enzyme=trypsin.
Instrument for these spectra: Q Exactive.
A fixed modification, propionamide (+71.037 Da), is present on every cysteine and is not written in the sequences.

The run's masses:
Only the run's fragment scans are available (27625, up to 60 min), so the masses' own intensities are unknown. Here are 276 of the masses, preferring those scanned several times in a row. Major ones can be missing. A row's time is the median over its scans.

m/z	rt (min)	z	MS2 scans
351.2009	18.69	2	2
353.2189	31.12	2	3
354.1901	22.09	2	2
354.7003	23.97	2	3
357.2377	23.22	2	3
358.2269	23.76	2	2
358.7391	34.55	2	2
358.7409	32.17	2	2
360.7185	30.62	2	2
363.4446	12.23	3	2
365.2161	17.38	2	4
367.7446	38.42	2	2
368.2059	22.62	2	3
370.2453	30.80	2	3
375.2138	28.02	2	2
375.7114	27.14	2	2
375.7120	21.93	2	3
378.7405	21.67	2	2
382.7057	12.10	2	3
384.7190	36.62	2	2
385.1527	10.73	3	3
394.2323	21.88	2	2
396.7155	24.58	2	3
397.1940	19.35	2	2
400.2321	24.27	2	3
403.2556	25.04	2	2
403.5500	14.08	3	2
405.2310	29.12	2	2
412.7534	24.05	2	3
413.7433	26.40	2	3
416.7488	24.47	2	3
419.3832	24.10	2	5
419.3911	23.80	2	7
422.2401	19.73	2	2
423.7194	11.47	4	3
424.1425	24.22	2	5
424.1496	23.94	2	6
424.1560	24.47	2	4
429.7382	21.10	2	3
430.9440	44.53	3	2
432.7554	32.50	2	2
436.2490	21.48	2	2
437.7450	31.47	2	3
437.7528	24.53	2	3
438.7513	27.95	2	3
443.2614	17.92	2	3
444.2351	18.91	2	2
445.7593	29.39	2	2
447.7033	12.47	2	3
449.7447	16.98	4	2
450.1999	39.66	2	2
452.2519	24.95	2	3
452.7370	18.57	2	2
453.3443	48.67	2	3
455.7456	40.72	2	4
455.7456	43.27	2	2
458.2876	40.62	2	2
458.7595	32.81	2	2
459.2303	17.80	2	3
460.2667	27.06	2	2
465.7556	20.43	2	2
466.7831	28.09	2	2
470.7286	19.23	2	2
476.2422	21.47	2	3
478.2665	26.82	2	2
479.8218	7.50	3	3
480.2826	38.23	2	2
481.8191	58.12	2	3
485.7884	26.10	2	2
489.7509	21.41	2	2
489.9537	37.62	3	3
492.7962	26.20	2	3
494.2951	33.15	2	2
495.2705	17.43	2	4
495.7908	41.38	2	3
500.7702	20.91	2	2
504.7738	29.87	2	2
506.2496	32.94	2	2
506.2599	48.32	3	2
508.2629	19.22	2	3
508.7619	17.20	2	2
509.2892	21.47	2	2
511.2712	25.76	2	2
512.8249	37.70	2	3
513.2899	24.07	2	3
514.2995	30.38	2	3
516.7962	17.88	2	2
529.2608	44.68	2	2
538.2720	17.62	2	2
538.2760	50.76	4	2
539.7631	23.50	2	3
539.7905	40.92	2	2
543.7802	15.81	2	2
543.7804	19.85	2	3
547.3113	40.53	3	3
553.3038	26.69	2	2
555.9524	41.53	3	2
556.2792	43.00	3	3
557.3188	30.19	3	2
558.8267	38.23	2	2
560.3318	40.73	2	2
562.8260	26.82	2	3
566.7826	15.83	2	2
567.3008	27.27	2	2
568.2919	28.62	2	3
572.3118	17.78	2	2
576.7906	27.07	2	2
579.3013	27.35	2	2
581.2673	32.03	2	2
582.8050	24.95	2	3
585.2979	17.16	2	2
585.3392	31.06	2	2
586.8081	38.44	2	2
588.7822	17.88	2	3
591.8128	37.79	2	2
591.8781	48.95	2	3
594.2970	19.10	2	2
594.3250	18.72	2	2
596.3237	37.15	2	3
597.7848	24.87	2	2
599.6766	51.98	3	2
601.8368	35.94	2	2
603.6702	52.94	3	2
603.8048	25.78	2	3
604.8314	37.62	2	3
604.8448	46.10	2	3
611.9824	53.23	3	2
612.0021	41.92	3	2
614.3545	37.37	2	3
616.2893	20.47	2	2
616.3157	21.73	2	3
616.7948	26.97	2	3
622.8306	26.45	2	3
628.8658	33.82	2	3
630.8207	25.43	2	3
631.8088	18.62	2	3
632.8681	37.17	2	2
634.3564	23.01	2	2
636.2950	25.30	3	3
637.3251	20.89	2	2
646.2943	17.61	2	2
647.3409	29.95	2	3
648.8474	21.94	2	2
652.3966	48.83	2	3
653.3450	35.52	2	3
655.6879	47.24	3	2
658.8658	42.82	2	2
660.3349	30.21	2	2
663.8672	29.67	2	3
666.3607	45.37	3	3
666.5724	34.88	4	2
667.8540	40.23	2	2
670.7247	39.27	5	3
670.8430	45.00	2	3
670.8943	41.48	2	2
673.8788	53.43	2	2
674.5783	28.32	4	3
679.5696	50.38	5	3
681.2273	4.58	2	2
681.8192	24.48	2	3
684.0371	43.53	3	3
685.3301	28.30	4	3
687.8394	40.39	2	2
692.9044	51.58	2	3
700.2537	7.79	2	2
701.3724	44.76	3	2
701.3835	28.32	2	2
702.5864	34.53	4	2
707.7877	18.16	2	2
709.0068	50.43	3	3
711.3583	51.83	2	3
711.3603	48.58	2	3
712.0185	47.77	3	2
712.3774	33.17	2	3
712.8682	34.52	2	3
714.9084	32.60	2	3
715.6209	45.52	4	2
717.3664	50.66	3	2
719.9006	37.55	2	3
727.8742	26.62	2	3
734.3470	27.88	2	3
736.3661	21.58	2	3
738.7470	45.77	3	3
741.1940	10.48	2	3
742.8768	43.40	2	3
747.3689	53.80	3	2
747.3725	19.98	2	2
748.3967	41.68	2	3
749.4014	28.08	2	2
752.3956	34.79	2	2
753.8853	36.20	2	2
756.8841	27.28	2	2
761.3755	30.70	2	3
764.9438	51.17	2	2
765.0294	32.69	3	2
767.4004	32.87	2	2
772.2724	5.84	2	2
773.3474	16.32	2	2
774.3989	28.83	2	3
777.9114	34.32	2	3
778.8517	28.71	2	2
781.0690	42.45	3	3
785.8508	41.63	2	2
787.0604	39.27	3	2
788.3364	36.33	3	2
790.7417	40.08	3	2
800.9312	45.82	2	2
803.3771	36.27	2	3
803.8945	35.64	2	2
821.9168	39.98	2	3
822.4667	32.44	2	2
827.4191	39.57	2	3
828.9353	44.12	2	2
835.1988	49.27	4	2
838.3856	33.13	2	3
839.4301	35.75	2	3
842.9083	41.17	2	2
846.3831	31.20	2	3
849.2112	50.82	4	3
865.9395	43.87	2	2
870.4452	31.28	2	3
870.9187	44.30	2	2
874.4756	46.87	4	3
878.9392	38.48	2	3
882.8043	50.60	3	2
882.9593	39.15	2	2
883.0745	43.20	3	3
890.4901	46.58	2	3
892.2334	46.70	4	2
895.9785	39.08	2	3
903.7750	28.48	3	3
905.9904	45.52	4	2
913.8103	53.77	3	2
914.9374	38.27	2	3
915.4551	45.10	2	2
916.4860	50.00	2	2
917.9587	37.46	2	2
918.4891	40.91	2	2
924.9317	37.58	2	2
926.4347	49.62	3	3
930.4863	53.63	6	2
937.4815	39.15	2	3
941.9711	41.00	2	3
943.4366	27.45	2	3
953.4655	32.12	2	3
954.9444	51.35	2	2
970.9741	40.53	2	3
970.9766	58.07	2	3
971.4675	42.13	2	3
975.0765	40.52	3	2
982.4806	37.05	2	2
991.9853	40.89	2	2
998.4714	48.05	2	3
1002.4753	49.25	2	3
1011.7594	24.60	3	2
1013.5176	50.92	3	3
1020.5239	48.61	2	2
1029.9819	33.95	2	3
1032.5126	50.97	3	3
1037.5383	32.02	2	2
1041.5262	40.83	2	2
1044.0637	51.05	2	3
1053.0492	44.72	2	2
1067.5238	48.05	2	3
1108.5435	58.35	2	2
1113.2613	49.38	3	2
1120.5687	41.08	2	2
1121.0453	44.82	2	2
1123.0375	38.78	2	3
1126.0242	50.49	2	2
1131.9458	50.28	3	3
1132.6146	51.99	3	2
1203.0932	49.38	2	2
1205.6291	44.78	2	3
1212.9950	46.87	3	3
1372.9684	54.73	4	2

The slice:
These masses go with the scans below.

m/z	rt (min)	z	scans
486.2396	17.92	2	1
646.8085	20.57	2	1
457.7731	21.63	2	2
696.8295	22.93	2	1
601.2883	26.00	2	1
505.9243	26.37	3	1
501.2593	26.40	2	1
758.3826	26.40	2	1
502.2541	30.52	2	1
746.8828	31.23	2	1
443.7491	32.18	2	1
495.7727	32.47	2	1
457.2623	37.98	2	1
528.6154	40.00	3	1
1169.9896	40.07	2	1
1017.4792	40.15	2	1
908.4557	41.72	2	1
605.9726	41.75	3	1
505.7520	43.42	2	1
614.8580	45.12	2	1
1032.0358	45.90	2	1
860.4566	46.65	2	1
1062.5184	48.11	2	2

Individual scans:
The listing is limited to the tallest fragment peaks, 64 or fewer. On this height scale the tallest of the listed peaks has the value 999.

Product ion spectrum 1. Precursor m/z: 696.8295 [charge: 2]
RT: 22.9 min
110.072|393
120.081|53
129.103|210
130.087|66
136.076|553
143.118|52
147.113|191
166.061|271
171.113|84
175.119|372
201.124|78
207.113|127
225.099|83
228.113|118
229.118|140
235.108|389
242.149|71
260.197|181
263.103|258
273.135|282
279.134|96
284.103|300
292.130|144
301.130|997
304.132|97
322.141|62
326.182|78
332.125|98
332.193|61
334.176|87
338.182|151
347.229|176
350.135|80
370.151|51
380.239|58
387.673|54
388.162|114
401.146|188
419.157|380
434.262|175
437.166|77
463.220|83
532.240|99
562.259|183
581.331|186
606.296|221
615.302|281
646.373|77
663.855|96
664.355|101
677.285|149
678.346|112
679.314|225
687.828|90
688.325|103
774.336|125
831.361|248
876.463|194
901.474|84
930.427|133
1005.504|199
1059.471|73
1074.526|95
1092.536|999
Plausible peptides:
  YAVEVGPN(deam)GQSDR (0.90)
Fragment ions: 136.076: Y immonium, 175.119: y1, 207.113: a2, 235.108: b2, 334.176: b3, 387.673: y7++, 463.220: b4, 562.259: y5, 677.285: y6, 774.336: y7, 831.361: y8, 930.427: y9, 1059.471: y10

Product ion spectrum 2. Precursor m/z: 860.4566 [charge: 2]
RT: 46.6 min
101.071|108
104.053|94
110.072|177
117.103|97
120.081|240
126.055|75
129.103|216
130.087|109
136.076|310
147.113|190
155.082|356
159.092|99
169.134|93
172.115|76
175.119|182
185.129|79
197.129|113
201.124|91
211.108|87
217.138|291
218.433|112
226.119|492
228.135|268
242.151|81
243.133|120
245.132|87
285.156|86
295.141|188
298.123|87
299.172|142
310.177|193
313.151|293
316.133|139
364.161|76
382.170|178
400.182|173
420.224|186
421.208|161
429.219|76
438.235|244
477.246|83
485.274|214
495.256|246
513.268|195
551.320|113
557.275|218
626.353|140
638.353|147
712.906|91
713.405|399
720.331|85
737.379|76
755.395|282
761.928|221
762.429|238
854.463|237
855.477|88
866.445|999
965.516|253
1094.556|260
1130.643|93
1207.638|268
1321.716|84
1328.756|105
Plausible peptides:
  PGASSLLEVPMSIQYK (0.90)
Fragment ions: 101.071: Q immonium, 104.053: M immonium, 129.103: y1-H2O, 130.087: y1-NH3, 136.076: Y immonium, 147.113: y1, 155.082: b2, 169.134: int(VP-CO), 197.129: int(VP), 201.124: int(SL), 226.119: b3, 242.151: int(IQ), 243.133: int(LE), 285.156: a4, 295.141: b4-H2O, 298.123: int(PMS-H2O), 310.177: y2, 313.151: b4, 316.133: int(PMS), 382.170: b5-H2O, 400.182: b5, 420.224: y3-H2O, 421.208: y3-NH3, 429.219: int(PMSI), 438.235: y3, 485.274: a6, 495.256: b6-H2O, 513.268: b6, 551.320: y4, 557.275: int(PMSIQ), 626.353: b7, 638.353: y5, 737.379: b8-H2O, 755.395: b8, 854.463: b9, 866.445: y7, 965.516: y8, 1094.556: y9, 1207.638: y10

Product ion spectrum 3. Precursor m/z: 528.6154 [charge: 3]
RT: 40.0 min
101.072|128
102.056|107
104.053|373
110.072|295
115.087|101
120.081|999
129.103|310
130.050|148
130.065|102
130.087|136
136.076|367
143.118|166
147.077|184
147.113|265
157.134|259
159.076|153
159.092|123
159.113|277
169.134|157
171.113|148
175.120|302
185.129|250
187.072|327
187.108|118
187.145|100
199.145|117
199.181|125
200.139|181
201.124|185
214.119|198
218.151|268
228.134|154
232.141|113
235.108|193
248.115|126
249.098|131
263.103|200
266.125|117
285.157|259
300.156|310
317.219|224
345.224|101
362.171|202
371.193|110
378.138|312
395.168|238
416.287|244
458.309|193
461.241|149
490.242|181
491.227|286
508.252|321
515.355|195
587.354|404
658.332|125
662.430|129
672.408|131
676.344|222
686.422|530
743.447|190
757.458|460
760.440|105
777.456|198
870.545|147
Plausible peptides:
  QHELPAMDFVVVAK (0.99)
Fragment ions: 101.072: a1, 102.056: E immonium, 104.053: M immonium, 110.072: H immonium, 120.081: F immonium, 129.103: y1-H2O, 130.087: y1-NH3, 143.118: int(VA-CO), 147.113: y1, 159.113: y3++, 171.113: int(VA), 199.145: int(VV), 200.139: y2-H2O, 201.124: y2-NH3, 218.151: y2, 235.108: int(DF-CO), 248.115: b2-H2O, 249.098: b2-NH3, 263.103: int(DF), 266.125: b2, 317.219: y3, 362.171: int(DFV), 378.138: b3-NH3, 395.168: b3, 416.287: y4, 461.241: int(DFVV), 490.242: b4-H2O, 491.227: b4-NH3, 508.252: b4, 515.355: y5, 658.332: b6-H2O, 662.430: y6, 676.344: b6, 777.456: y7
Further peaks fit a co-eluting peptide: GELAVELLGR, charge 2, m/z 528.81; its peaks: 175.120: y1, 187.072: b2, 232.141: y2, 300.156: b3, 345.224: y3, 371.193: b4, 458.309: y4, 587.354: y5, 686.422: y6, 757.458: y7, 870.545: y8

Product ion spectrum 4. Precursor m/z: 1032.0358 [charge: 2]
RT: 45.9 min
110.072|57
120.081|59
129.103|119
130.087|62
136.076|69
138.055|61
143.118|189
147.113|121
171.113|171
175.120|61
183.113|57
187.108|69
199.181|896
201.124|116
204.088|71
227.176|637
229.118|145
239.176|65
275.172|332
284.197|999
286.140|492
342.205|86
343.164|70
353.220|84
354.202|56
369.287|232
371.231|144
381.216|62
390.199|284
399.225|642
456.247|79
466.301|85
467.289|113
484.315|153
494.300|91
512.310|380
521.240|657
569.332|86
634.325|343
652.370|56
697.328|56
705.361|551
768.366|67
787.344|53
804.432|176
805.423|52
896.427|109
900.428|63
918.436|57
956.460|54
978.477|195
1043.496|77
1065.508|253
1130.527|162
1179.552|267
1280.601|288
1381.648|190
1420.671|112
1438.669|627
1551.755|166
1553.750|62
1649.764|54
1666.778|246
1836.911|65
Plausible peptides:
  IIGIDLGTTNSCVAIMDGAK (0.99)
Fragment ions: 129.103: y1-H2O, 130.087: y1-NH3, 143.118: int(IG-CO), 147.113: y1, 171.113: int(IG), 199.181: a2, 201.124: y2-NH3, 227.176: b2, 229.118: int(ID), 275.172: y3, 284.197: b3, 286.140: int(GID), 342.205: int(IDL), 390.199: y4, 399.225: int(IGID), 484.315: a5, 494.300: b5-H2O, 512.310: b5, 521.240: y5, 634.325: y6, 705.361: y7, 804.432: y8, 978.477: y9, 1065.508: y10, 1179.552: y11, 1280.601: y12, 1381.648: y13, 1420.671: y14-H2O, 1438.669: y14, 1551.755: y15, 1649.764: y16-NH3, 1666.778: y16
Further peaks fit a co-eluting peptide: KQNGDGWGISSTYDIGEGVSFGAAYASSNR, charge 3, m/z 1032.15; its peaks: 175.120: y1, 697.328: y6, 768.366: y7, 896.427: y9, 956.460: b9, 1043.496: b10, 1130.527: b11

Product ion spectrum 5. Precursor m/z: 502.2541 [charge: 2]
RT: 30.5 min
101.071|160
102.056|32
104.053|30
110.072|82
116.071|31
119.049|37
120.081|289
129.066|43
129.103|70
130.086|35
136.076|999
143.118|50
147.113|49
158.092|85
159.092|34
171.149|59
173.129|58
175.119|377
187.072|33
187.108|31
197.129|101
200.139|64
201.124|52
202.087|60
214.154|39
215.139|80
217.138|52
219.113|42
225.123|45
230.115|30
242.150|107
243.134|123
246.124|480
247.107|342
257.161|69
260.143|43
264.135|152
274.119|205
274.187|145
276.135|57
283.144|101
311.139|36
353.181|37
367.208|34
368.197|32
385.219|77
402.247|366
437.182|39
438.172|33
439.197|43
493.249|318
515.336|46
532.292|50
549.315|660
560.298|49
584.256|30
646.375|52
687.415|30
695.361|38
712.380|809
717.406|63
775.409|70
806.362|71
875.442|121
Plausible peptides:
  QYYFQVR (0.99)
Fragment ions: 101.071: a1, 120.081: F immonium, 136.076: Y immonium, 158.092: y1-NH3, 175.119: y1, 257.161: y2-NH3, 264.135: a2, 274.119: b2-H2O, 274.187: y2, 276.135: int(FQ), 283.144: int(YF-CO), 311.139: int(YF), 385.219: y3-NH3, 402.247: y3, 437.182: b3-H2O, 439.197: int(YFQ), 493.249: prec-H2O++, 532.292: y4-NH3, 549.315: y4, 584.256: b4-H2O, 712.380: y5, 875.442: y6

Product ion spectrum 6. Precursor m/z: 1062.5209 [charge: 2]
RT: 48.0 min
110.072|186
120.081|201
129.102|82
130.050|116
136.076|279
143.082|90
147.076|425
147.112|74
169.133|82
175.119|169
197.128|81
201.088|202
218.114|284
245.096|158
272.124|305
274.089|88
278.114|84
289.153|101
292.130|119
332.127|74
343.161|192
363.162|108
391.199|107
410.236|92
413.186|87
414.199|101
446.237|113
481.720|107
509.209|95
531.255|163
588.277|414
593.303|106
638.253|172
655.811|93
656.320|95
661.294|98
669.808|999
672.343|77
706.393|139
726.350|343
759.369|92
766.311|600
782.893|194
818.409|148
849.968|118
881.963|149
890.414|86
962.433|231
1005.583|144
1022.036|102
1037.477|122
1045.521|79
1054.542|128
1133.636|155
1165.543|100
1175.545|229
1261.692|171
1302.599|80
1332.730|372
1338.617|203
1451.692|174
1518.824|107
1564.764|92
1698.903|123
Plausible peptides:
  NADHAEQPVVNYLLAAEAAQ (0.99)
Fragment ions: 110.072: H immonium, 130.050: y1-NH3, 136.076: Y immonium, 143.082: int(AA), 147.076: y1, 169.133: int(PV-CO), 197.128: int(PV), 201.088: y2-NH3, 218.114: y2, 272.124: y3-NH3, 278.114: int(NY), 289.153: y3, 343.161: int(AAEA), 391.199: int(NYL), 509.209: b5, 531.255: b10++, 588.277: b11++, 638.253: b6, 656.320: y7-NH3, 661.294: b12-NH3++, 669.808: b12++, 726.350: b13++, 766.311: b7, 782.893: b14++, 818.409: b15++, 962.433: b9, 1175.545: b11, 1338.617: b12, 1451.692: b13, 1564.764: b14

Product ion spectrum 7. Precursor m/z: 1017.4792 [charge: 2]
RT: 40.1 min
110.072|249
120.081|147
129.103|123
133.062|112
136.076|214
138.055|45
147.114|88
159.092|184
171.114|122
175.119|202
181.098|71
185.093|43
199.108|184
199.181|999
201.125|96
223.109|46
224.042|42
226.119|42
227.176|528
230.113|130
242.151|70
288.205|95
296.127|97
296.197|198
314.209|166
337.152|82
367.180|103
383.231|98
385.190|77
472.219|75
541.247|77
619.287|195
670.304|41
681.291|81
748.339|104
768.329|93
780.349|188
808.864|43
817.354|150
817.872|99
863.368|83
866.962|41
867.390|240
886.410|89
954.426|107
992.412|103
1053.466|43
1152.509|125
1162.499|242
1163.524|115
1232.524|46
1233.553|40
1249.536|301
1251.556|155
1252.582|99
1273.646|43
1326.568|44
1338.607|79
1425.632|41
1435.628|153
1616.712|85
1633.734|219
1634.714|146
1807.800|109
Plausible peptides:
  IISSPTWSGLEDEHVSYN (0.99)
Fragment ions: 110.072: H immonium, 133.062: y1, 136.076: Y immonium, 159.092: W immonium, 171.114: int(GL), 181.098: int(PT-H2O), 185.093: int(SP), 199.108: int(PT), 199.181: a2, 201.125: int(IS), 227.176: b2, 296.127: y2, 296.197: b3-H2O, 314.209: b3, 367.180: int(PTW-H2O), 383.231: b4-H2O, 385.190: int(PTW), 472.219: int(SPTW), 619.287: y5, 748.339: y6, 808.864: y14-NH3++, 817.354: y14++, 863.368: y7, 992.412: y8, 1162.499: y10, 1232.524: y11-NH3, 1249.536: y11, 1435.628: y12, 1616.712: y14-NH3, 1633.734: y14, 1807.800: y16

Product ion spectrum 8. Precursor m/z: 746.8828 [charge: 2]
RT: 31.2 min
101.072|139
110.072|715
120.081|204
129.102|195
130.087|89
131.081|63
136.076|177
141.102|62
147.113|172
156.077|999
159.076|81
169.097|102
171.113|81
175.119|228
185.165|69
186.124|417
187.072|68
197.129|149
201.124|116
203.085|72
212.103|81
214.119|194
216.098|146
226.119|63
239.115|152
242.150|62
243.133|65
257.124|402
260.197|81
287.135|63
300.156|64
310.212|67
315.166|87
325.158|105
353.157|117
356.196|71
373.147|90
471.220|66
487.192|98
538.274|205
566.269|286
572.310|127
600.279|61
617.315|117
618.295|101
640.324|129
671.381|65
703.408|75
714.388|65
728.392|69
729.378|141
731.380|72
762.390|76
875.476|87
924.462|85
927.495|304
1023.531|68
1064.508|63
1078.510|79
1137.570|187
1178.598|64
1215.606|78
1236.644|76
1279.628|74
Plausible peptides:
  NVTGGHPVIFDVTH (0.99)
Fragment ions: 110.072: H immonium, 120.081: F immonium, 131.081: int(TG-CO), 156.077: y1, 159.076: int(TG), 186.124: a2, 197.129: int(PV), 201.124: int(VT), 214.119: b2, 216.098: int(TGG), 239.115: y2-H2O, 257.124: y2, 310.212: int(PVI), 315.166: b3, 353.157: int(TGGH), 356.196: y3, 471.220: y4, 538.274: a6, 566.269: b6, 572.310: int(PVIFD), 600.279: y5-H2O, 618.295: y5, 640.324: y12++, 671.381: int(PVIFDV), 731.380: y6, 762.390: b8, 875.476: b9, 927.495: y8, 1137.570: b11, 1178.598: y11, 1236.644: b12

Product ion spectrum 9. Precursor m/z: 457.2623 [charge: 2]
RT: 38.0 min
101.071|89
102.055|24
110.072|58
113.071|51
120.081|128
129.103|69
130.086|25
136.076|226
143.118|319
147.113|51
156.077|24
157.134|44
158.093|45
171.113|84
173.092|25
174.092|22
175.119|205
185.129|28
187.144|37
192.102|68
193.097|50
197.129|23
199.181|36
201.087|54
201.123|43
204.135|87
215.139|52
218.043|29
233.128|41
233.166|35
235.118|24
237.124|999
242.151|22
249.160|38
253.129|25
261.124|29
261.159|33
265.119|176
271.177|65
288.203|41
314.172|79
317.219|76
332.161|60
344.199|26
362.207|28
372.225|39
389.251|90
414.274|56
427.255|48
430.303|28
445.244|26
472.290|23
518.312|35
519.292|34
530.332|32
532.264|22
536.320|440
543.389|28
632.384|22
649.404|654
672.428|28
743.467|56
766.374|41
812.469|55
Plausible peptides:
  TYIFTLR (0.99)
Fragment ions: 120.081: F immonium, 136.076: Y immonium, 158.093: y1-NH3, 175.119: y1, 187.144: int(TL-CO), 197.129: int(TL-H2O), 215.139: int(TL), 233.166: int(IF-CO), 237.124: a2, 261.159: int(IF), 265.119: b2, 271.177: y2-NH3, 288.203: y2, 344.199: int(IFT-H2O), 362.207: int(IFT), 372.225: y3-NH3, 389.251: y3, 518.312: y4-H2O, 519.292: y4-NH3, 536.320: y4, 632.384: y5-NH3, 649.404: y5, 812.469: y6

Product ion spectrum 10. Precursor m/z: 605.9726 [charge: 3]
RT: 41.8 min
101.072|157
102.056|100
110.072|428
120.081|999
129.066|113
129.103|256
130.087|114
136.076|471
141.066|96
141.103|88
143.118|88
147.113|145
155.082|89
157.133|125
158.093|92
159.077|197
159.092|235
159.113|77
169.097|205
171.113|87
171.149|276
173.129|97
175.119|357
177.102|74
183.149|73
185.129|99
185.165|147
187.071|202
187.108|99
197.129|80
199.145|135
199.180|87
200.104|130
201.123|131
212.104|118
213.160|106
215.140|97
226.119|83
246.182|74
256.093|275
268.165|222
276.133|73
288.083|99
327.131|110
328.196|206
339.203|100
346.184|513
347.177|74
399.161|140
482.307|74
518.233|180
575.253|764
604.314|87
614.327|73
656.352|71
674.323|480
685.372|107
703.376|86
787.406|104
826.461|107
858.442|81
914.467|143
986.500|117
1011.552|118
Plausible peptides:
  GESAPAVAFGAAIVGGDNGR (0.90)
Fragment ions: 101.072: int(GA-CO), 102.056: E immonium, 120.081: F immonium, 129.066: int(GA), 141.103: int(AP-CO), 143.118: int(AV-CO), 157.133: int(AI-CO), 158.093: y1-NH3, 159.077: a2, 169.097: int(AP), 171.113: int(AV), 175.119: y1, 185.129: int(AI), 185.165: int(IV-CO), 187.071: b2, 200.104: int(GAA), 213.160: int(IV), 256.093: b3-H2O, 268.165: int(PAV), 276.133: int(AFG), 327.131: b4-H2O, 339.203: int(APAV), 346.184: y3, 518.233: y5, 575.253: y6, 674.323: y7, 787.406: y8, 858.442: y9, 986.500: y11

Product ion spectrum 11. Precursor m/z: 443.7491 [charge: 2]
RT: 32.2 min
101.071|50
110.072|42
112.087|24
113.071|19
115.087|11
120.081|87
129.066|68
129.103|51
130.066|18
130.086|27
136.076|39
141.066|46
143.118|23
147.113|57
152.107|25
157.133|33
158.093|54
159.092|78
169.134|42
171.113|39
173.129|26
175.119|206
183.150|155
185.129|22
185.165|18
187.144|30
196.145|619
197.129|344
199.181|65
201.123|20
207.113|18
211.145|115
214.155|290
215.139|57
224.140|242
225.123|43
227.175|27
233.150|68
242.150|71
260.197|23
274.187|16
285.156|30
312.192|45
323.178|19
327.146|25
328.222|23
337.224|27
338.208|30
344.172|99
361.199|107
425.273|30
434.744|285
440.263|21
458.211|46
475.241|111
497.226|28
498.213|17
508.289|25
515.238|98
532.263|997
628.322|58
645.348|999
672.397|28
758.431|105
Plausible peptides:
  QLLGNWR (0.99)
Fragment ions: 101.071: a1, 112.087: R-NH3 immonium, 143.118: int(LG-CO), 158.093: y1-NH3, 159.092: W immonium, 171.113: int(LG), 175.119: y1, 199.181: int(LL-CO), 214.155: a2, 224.140: b2-H2O, 225.123: b2-NH3, 227.175: int(LL), 242.150: b2, 285.156: int(LGN), 323.178: y5++, 337.224: b3-H2O, 338.208: b3-NH3, 344.172: y2-NH3, 361.199: y2, 434.744: prec-H2O++, 458.211: y3-NH3, 475.241: y3, 508.289: b5-H2O, 515.238: y4-NH3, 532.263: y4, 628.322: y5-NH3, 645.348: y5, 758.431: y6

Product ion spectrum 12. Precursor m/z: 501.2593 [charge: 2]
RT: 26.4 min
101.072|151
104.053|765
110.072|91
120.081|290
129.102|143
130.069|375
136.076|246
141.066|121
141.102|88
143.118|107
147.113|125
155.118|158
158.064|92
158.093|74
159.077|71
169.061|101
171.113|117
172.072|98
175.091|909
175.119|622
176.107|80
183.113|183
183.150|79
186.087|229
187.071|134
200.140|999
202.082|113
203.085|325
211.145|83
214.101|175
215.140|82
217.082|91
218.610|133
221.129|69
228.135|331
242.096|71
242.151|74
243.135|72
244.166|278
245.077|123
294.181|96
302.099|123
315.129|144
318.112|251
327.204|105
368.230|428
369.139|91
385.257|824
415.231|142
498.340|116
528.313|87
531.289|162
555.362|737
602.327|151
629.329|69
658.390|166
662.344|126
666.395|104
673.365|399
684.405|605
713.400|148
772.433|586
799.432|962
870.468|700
Plausible peptides:
  MADEGIPIR (0.99)
Fragment ions: 104.053: M immonium, 143.118: int(GI-CO), 158.093: y1-NH3, 159.077: int(AD-CO), 171.113: int(GI), 175.091: a2, 175.119: y1, 183.150: int(IP-CO), 187.071: int(AD), 203.085: b2, 211.145: int(IP), 217.082: int(DE-CO), 245.077: int(DE), 302.099: int(DEG), 318.112: b3, 368.230: y3-NH3, 385.257: y3, 498.340: y4, 555.362: y5, 666.395: y6-H2O, 684.405: y6, 799.432: y7, 870.468: y8

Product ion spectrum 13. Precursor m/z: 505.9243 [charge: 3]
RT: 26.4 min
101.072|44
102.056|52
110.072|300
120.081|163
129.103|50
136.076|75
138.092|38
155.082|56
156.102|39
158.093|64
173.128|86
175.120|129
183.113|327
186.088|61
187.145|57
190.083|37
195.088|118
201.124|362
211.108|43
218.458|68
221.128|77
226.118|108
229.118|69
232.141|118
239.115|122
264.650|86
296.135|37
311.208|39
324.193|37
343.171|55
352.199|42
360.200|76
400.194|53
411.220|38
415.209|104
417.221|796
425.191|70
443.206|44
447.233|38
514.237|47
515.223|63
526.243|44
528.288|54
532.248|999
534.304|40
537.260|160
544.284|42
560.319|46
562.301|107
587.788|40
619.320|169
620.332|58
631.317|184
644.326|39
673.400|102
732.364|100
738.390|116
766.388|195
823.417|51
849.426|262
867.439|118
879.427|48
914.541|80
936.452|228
Plausible peptides:
  EVLTHGFTVDGQGR (0.99)
Fragment ions: 101.072: Q immonium, 102.056: a1, 110.072: H immonium, 120.081: F immonium, 158.093: y1-NH3, 175.120: y1, 186.088: int(GQ), 195.088: int(HG), 201.124: a2, 211.108: b2-H2O, 229.118: b2, 232.141: y2, 239.115: int(TH), 296.135: int(THG), 324.193: b3-H2O, 343.171: y3-NH3, 352.199: int(LTH), 360.200: y3, 400.194: y4-NH3, 417.221: y4, 443.206: int(THGF), 514.237: y5-H2O, 515.223: y5-NH3, 532.248: y5, 537.260: y10++, 562.301: b5-H2O, 587.788: y11++, 619.320: b6-H2O, 631.317: y6, 644.326: y12++, 732.364: y7, 766.388: b7-H2O, 867.439: b8-H2O, 879.427: y8, 936.452: y9

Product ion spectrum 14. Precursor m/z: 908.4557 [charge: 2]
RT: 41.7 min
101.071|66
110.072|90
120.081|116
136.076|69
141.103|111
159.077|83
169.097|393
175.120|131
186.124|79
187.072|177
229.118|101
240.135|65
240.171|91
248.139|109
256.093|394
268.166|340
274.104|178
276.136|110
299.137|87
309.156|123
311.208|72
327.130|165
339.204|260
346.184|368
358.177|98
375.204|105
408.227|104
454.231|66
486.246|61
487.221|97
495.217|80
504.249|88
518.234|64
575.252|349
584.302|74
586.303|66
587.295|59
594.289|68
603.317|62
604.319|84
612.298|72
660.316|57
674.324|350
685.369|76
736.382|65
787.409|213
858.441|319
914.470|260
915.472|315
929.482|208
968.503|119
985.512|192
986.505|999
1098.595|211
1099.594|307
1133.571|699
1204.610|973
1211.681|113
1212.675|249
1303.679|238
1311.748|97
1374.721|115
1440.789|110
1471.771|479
The same neutral mass as scan 10, in a different charge state and at about the same time. Recurring here: scan 10's y1, y3, y5, y6, y7, y8, y9 and y11.
Plausible peptides:
  GESAPAVAFGAAIVGGDNGR (0.99)
Fragment ions: 120.081: F immonium, 141.103: int(AP-CO), 159.077: a2, 169.097: int(AP), 175.120: y1, 187.072: b2, 240.135: int(APA), 256.093: b3-H2O, 268.166: int(PAV), 274.104: b3, 327.130: b4-H2O, 339.204: int(APAV), 346.184: y3, 495.217: b6-H2O, 518.234: y5, 575.252: y6, 584.302: a7, 594.289: b7-H2O, 612.298: b7, 674.324: y7, 736.382: y16++, 787.409: y8, 858.441: y9, 929.482: y10, 986.505: y11, 1133.571: y12, 1204.610: y13, 1303.679: y14, 1374.721: y15, 1471.771: y16
Further peaks fit a co-eluting peptide: QFVEVIIAPNVTQEAR, charge 2, m/z 907.50; its peaks: 276.136: b2, 375.204: b3, 504.249: b4, 603.317: b5, 914.470: y8, 985.512: y9, 1098.595: y10, 1211.681: y11

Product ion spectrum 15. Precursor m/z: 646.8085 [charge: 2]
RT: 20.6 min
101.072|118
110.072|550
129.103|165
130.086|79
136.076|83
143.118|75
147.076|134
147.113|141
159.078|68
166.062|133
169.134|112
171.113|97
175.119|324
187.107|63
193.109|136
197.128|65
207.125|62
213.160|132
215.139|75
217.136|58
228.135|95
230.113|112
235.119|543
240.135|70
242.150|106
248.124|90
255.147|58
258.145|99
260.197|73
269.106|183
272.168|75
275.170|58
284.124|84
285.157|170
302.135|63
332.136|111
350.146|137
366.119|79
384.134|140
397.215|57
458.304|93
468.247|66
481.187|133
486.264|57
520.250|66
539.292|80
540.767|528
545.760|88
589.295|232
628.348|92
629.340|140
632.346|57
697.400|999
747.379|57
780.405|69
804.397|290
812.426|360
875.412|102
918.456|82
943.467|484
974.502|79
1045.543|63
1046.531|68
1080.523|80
Plausible peptides:
  DPHMDPVQTPR (0.99)
Fragment ions: 101.072: Q immonium, 110.072: H immonium, 169.134: int(PV-CO), 175.119: y1, 197.128: int(PV), 207.125: int(PH-CO), 228.135: int(VQ), 230.113: int(QT), 235.119: int(PH), 255.147: y2-NH3, 269.106: int(HM), 332.136: b3-H2O, 350.146: b3, 384.134: int(HMD), 481.187: b4, 540.767: y9++, 589.295: y10++, 697.400: y6, 812.426: y7, 943.467: y8, 1080.523: y9

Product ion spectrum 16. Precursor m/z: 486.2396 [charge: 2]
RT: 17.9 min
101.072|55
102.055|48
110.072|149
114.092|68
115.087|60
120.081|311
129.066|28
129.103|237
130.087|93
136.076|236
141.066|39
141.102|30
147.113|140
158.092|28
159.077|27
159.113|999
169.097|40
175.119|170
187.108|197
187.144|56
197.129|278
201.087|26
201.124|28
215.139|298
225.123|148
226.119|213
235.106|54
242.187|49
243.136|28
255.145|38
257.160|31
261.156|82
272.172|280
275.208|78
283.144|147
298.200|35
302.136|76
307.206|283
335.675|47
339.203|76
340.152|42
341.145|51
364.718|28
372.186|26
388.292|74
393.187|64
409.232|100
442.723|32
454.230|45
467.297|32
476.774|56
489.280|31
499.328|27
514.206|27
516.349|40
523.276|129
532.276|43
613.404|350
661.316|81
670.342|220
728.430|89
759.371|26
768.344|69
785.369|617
Plausible peptides:
  SVDFNHPR (0.99)
Fragment ions: 110.072: H immonium, 120.081: F immonium, 158.092: y1-NH3, 159.113: a2, 169.097: b2-H2O, 175.119: y1, 187.108: b2, 255.145: y2-NH3, 272.172: y2, 302.136: b3, 335.675: y5++, 393.187: y6++, 409.232: y3, 442.723: y7++, 514.206: int(DFNH), 523.276: y4, 670.342: y5, 768.344: y6-NH3, 785.369: y6

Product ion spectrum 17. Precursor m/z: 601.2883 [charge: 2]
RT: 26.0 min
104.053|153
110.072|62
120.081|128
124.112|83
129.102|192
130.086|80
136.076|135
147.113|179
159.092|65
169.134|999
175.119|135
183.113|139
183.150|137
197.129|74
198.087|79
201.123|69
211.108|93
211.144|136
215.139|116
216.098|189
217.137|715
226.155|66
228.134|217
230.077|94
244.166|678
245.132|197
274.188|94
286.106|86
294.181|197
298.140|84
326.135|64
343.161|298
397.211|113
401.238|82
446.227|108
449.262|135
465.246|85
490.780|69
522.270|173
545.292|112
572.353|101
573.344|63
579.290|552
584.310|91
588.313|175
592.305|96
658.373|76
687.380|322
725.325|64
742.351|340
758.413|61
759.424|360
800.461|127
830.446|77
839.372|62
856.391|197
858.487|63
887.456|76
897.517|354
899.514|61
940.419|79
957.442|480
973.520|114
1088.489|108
Plausible peptides:
  LMTNYGGGNFK (0.99)
Fragment ions: 104.053: M immonium, 120.081: F immonium, 129.102: y1-H2O, 130.086: y1-NH3, 136.076: Y immonium, 147.113: y1, 217.137: a2, 245.132: b2, 294.181: y2, 465.246: y4, 522.270: y5, 579.290: y6, 725.325: y7-NH3, 742.351: y7, 839.372: y8-NH3, 856.391: y8, 940.419: y9-NH3, 957.442: y9, 1088.489: y10
Further peaks fit a co-eluting peptide: LNDVTIVSDPK, charge 2, m/z 600.83; its peaks: 228.134: b2, 244.166: y2, 343.161: b3, 446.227: y4, 545.292: y5, 658.373: y6, 759.424: y7, 973.520: y9

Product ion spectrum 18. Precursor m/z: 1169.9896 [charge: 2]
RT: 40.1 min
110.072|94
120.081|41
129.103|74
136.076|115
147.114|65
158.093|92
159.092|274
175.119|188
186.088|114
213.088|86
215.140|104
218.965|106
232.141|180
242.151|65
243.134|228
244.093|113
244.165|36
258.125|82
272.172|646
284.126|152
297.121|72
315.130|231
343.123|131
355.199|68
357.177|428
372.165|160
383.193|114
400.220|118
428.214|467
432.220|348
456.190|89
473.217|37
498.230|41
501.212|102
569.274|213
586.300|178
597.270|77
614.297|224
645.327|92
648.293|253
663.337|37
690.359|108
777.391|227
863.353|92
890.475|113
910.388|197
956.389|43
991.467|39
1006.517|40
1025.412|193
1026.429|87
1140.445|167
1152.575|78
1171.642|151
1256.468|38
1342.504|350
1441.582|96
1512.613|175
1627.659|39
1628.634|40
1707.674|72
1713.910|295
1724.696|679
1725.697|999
Plausible peptides:
  IENAWPDAVSDDDFDTDAEGR at M+1 (0.99)
Fragment ions: 120.081: F immonium, 158.093: y1-NH3, 159.092: W immonium, 175.119: y1, 186.088: int(NA), 213.088: int(PD), 215.140: a2, 232.141: y2, 243.134: b2, 244.093: int(EN), 258.125: int(AW), 284.126: int(PDA), 297.121: int(ENA-H2O), 315.130: int(ENA), 357.177: b3, 372.165: int(NAW), 383.193: int(PDAV), 400.220: a4, 428.214: b4, 432.220: y4, 501.212: int(ENAW), 586.300: a5, 597.270: b5-NH3, 614.297: b5, 648.293: y6, 910.388: y8, 1025.412: y9, 1140.445: y10, 1342.504: y12, 1441.582: y13, 1512.613: y14, 1707.674: y16-NH3, 1724.696: y16, 1725.697: y16 13C

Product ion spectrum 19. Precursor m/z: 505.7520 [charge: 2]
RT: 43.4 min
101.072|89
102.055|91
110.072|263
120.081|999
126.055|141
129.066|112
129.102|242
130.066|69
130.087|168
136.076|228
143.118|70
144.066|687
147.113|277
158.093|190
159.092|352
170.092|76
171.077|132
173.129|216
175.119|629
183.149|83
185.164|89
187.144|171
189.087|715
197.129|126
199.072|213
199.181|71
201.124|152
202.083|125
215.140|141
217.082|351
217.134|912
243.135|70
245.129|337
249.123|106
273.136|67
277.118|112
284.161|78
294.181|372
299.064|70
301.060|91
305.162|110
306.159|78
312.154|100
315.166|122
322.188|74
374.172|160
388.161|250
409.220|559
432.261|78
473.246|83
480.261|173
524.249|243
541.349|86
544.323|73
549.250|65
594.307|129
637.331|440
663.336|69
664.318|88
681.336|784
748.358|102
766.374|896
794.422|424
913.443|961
Plausible peptides:
  DTLSNWFK (0.99)
Fragment ions: 120.081: F immonium, 129.102: y1-H2O, 130.087: y1-NH3, 147.113: y1, 159.092: W immonium, 189.087: a2, 199.072: b2-H2O, 217.082: b2, 294.181: y2, 312.154: b3-H2O, 315.166: int(LSN), 388.161: int(SNW), 480.261: y3, 594.307: y4, 681.336: y5, 794.422: y6

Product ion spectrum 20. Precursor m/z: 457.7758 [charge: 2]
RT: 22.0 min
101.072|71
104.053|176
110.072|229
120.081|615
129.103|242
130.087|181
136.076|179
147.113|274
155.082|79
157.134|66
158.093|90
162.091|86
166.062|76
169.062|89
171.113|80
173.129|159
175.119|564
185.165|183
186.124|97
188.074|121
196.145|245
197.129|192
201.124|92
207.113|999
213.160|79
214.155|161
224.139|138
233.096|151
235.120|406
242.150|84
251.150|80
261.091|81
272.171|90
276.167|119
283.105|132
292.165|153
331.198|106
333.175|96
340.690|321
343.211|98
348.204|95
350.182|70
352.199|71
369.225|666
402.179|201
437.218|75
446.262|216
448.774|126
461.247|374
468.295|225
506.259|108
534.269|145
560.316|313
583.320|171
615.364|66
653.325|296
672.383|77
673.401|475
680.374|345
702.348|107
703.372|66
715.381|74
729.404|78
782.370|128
Plausible peptides:
  QLLVTQGR (0.98)
Fragment ions: 101.072: a1, 158.093: y1-NH3, 175.119: y1, 214.155: a2, 224.139: b2-H2O, 242.150: b2, 448.774: prec-H2O++, 461.247: y4, 560.316: y5, 673.401: y6
Further peaks fit a co-eluting peptide: EGGGFVPPR, charge 2, m/z 458.24; its peaks: 272.171: y2, 369.225: y3, 468.295: y4, 615.364: y5, 672.383: y6, 729.404: y7

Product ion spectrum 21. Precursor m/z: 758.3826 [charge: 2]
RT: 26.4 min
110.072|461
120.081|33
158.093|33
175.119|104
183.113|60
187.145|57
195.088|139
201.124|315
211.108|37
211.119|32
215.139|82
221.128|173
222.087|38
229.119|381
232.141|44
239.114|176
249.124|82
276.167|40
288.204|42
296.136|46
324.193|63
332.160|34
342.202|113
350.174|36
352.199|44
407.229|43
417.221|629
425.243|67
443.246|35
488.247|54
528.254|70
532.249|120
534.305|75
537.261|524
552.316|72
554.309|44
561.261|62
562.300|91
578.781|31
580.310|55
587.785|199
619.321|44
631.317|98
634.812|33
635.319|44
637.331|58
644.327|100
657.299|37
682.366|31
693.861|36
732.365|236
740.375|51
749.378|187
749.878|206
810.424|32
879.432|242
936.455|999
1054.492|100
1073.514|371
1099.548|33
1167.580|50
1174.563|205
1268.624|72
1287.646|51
Same neutral mass as scan 13, in a different charge state and at about the same time. Recurring here: scan 13's y5, y6, y7, y8, y9, y10++, y11++ and y12++.
Plausible peptides:
  EVLTHGFTVDGQGR (0.99)
Fragment ions: 110.072: H immonium, 120.081: F immonium, 158.093: y1-NH3, 175.119: y1, 187.145: int(LT-CO), 195.088: int(HG), 201.124: a2, 211.108: b2-H2O, 211.119: int(TH-CO), 215.139: int(LT), 221.128: int(FT-CO), 229.119: b2, 232.141: y2, 239.114: int(TH), 249.124: int(FT), 296.136: int(THG), 324.193: b3-H2O, 342.202: b3, 352.199: int(LTH), 417.221: y4, 425.243: b4-H2O, 443.246: b4, 528.254: y10-H2O++, 532.249: y5, 537.261: y10++, 552.316: a5, 562.300: b5-H2O, 578.781: b11++, 580.310: b5, 587.785: y11++, 619.321: b6-H2O, 631.317: y6, 635.319: y12-H2O++, 637.331: b6, 644.327: y12++, 693.861: y13++, 732.365: y7, 749.378: prec-H2O++, 749.878: prec-H2O++ 13C, 879.432: y8, 936.455: y9, 1073.514: y10, 1099.548: b10, 1174.563: y11, 1287.646: y12

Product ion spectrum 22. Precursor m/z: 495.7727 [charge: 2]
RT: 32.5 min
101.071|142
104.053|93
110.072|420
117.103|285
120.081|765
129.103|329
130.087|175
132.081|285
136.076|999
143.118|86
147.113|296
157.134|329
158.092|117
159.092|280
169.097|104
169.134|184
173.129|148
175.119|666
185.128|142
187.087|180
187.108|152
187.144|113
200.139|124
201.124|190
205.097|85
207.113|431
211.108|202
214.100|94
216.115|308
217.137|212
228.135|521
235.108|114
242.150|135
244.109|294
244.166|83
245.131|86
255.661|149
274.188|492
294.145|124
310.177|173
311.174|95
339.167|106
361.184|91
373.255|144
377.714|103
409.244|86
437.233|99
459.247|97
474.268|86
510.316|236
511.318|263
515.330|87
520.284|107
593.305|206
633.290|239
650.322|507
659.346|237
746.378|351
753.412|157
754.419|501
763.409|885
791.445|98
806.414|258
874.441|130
Plausible peptides:
  VQLGPFSSR (0.80)
Fragment ions: 101.071: Q immonium, 120.081: F immonium, 158.092: y1-NH3, 175.119: y1, 200.139: a2, 211.108: b2-NH3, 228.135: b2, 437.233: y8-H2O++, 593.305: y5, 650.322: y6, 746.378: y7-NH3, 763.409: y7, 874.441: y8-NH3

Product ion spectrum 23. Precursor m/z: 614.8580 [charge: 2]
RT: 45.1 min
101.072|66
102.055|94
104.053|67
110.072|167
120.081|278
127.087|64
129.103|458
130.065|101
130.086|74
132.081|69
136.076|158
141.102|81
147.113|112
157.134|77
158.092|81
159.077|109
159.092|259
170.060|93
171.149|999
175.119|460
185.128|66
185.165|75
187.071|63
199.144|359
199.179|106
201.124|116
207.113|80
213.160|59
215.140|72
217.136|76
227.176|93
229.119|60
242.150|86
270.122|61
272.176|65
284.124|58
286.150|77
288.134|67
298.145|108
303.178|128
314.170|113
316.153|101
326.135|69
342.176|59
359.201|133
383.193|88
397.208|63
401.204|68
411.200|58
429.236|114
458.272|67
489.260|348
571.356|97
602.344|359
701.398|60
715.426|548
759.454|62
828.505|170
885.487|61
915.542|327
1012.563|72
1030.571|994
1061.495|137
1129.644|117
Plausible peptides:
  VVDSLLIWQR (0.99)
Fragment ions: 101.072: Q immonium, 158.092: y1-NH3, 159.092: W immonium, 171.149: a2, 175.119: y1, 199.144: b2, 199.179: int(LL-CO), 201.124: int(SL), 227.176: int(LL), 286.150: y2-NH3, 303.178: y2, 314.170: b3, 316.153: int(DSL), 383.193: b4-H2O, 401.204: b4, 429.236: int(DSLL), 458.272: y7++, 489.260: y3, 602.344: y4, 715.426: y5, 828.505: y6, 915.542: y7, 1012.563: y8-H2O, 1030.571: y8, 1129.644: y9

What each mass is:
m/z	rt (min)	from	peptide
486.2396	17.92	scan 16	SVDFNHPR
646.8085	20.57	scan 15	DPHMDPVQTPR
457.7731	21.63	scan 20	QLLVTQGR
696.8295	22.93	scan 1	YAVEVGPN(deam)GQSDR
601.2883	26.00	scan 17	LMTNYGGGNFK
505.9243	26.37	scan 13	EVLTHGFTVDGQGR
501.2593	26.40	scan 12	MADEGIPIR
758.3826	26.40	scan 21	EVLTHGFTVDGQGR
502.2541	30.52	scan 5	QYYFQVR
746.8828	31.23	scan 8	NVTGGHPVIFDVTH
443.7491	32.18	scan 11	QLLGNWR
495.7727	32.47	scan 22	VQLGPFSSR (uncertain)
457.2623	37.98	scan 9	TYIFTLR
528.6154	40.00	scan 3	QHELPAMDFVVVAK
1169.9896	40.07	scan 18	IENAWPDAVSDDDFDTDAEGR at M+1
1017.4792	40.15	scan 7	IISSPTWSGLEDEHVSYN
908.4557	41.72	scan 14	GESAPAVAFGAAIVGGDNGR
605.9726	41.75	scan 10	GESAPAVAFGAAIVGGDNGR
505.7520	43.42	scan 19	DTLSNWFK
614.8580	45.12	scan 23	VVDSLLIWQR
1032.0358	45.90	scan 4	IIGIDLGTTNSCVAIMDGAK
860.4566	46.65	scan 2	PGASSLLEVPMSIQYK
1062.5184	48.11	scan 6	NADHAEQPVVNYLLAAEAAQ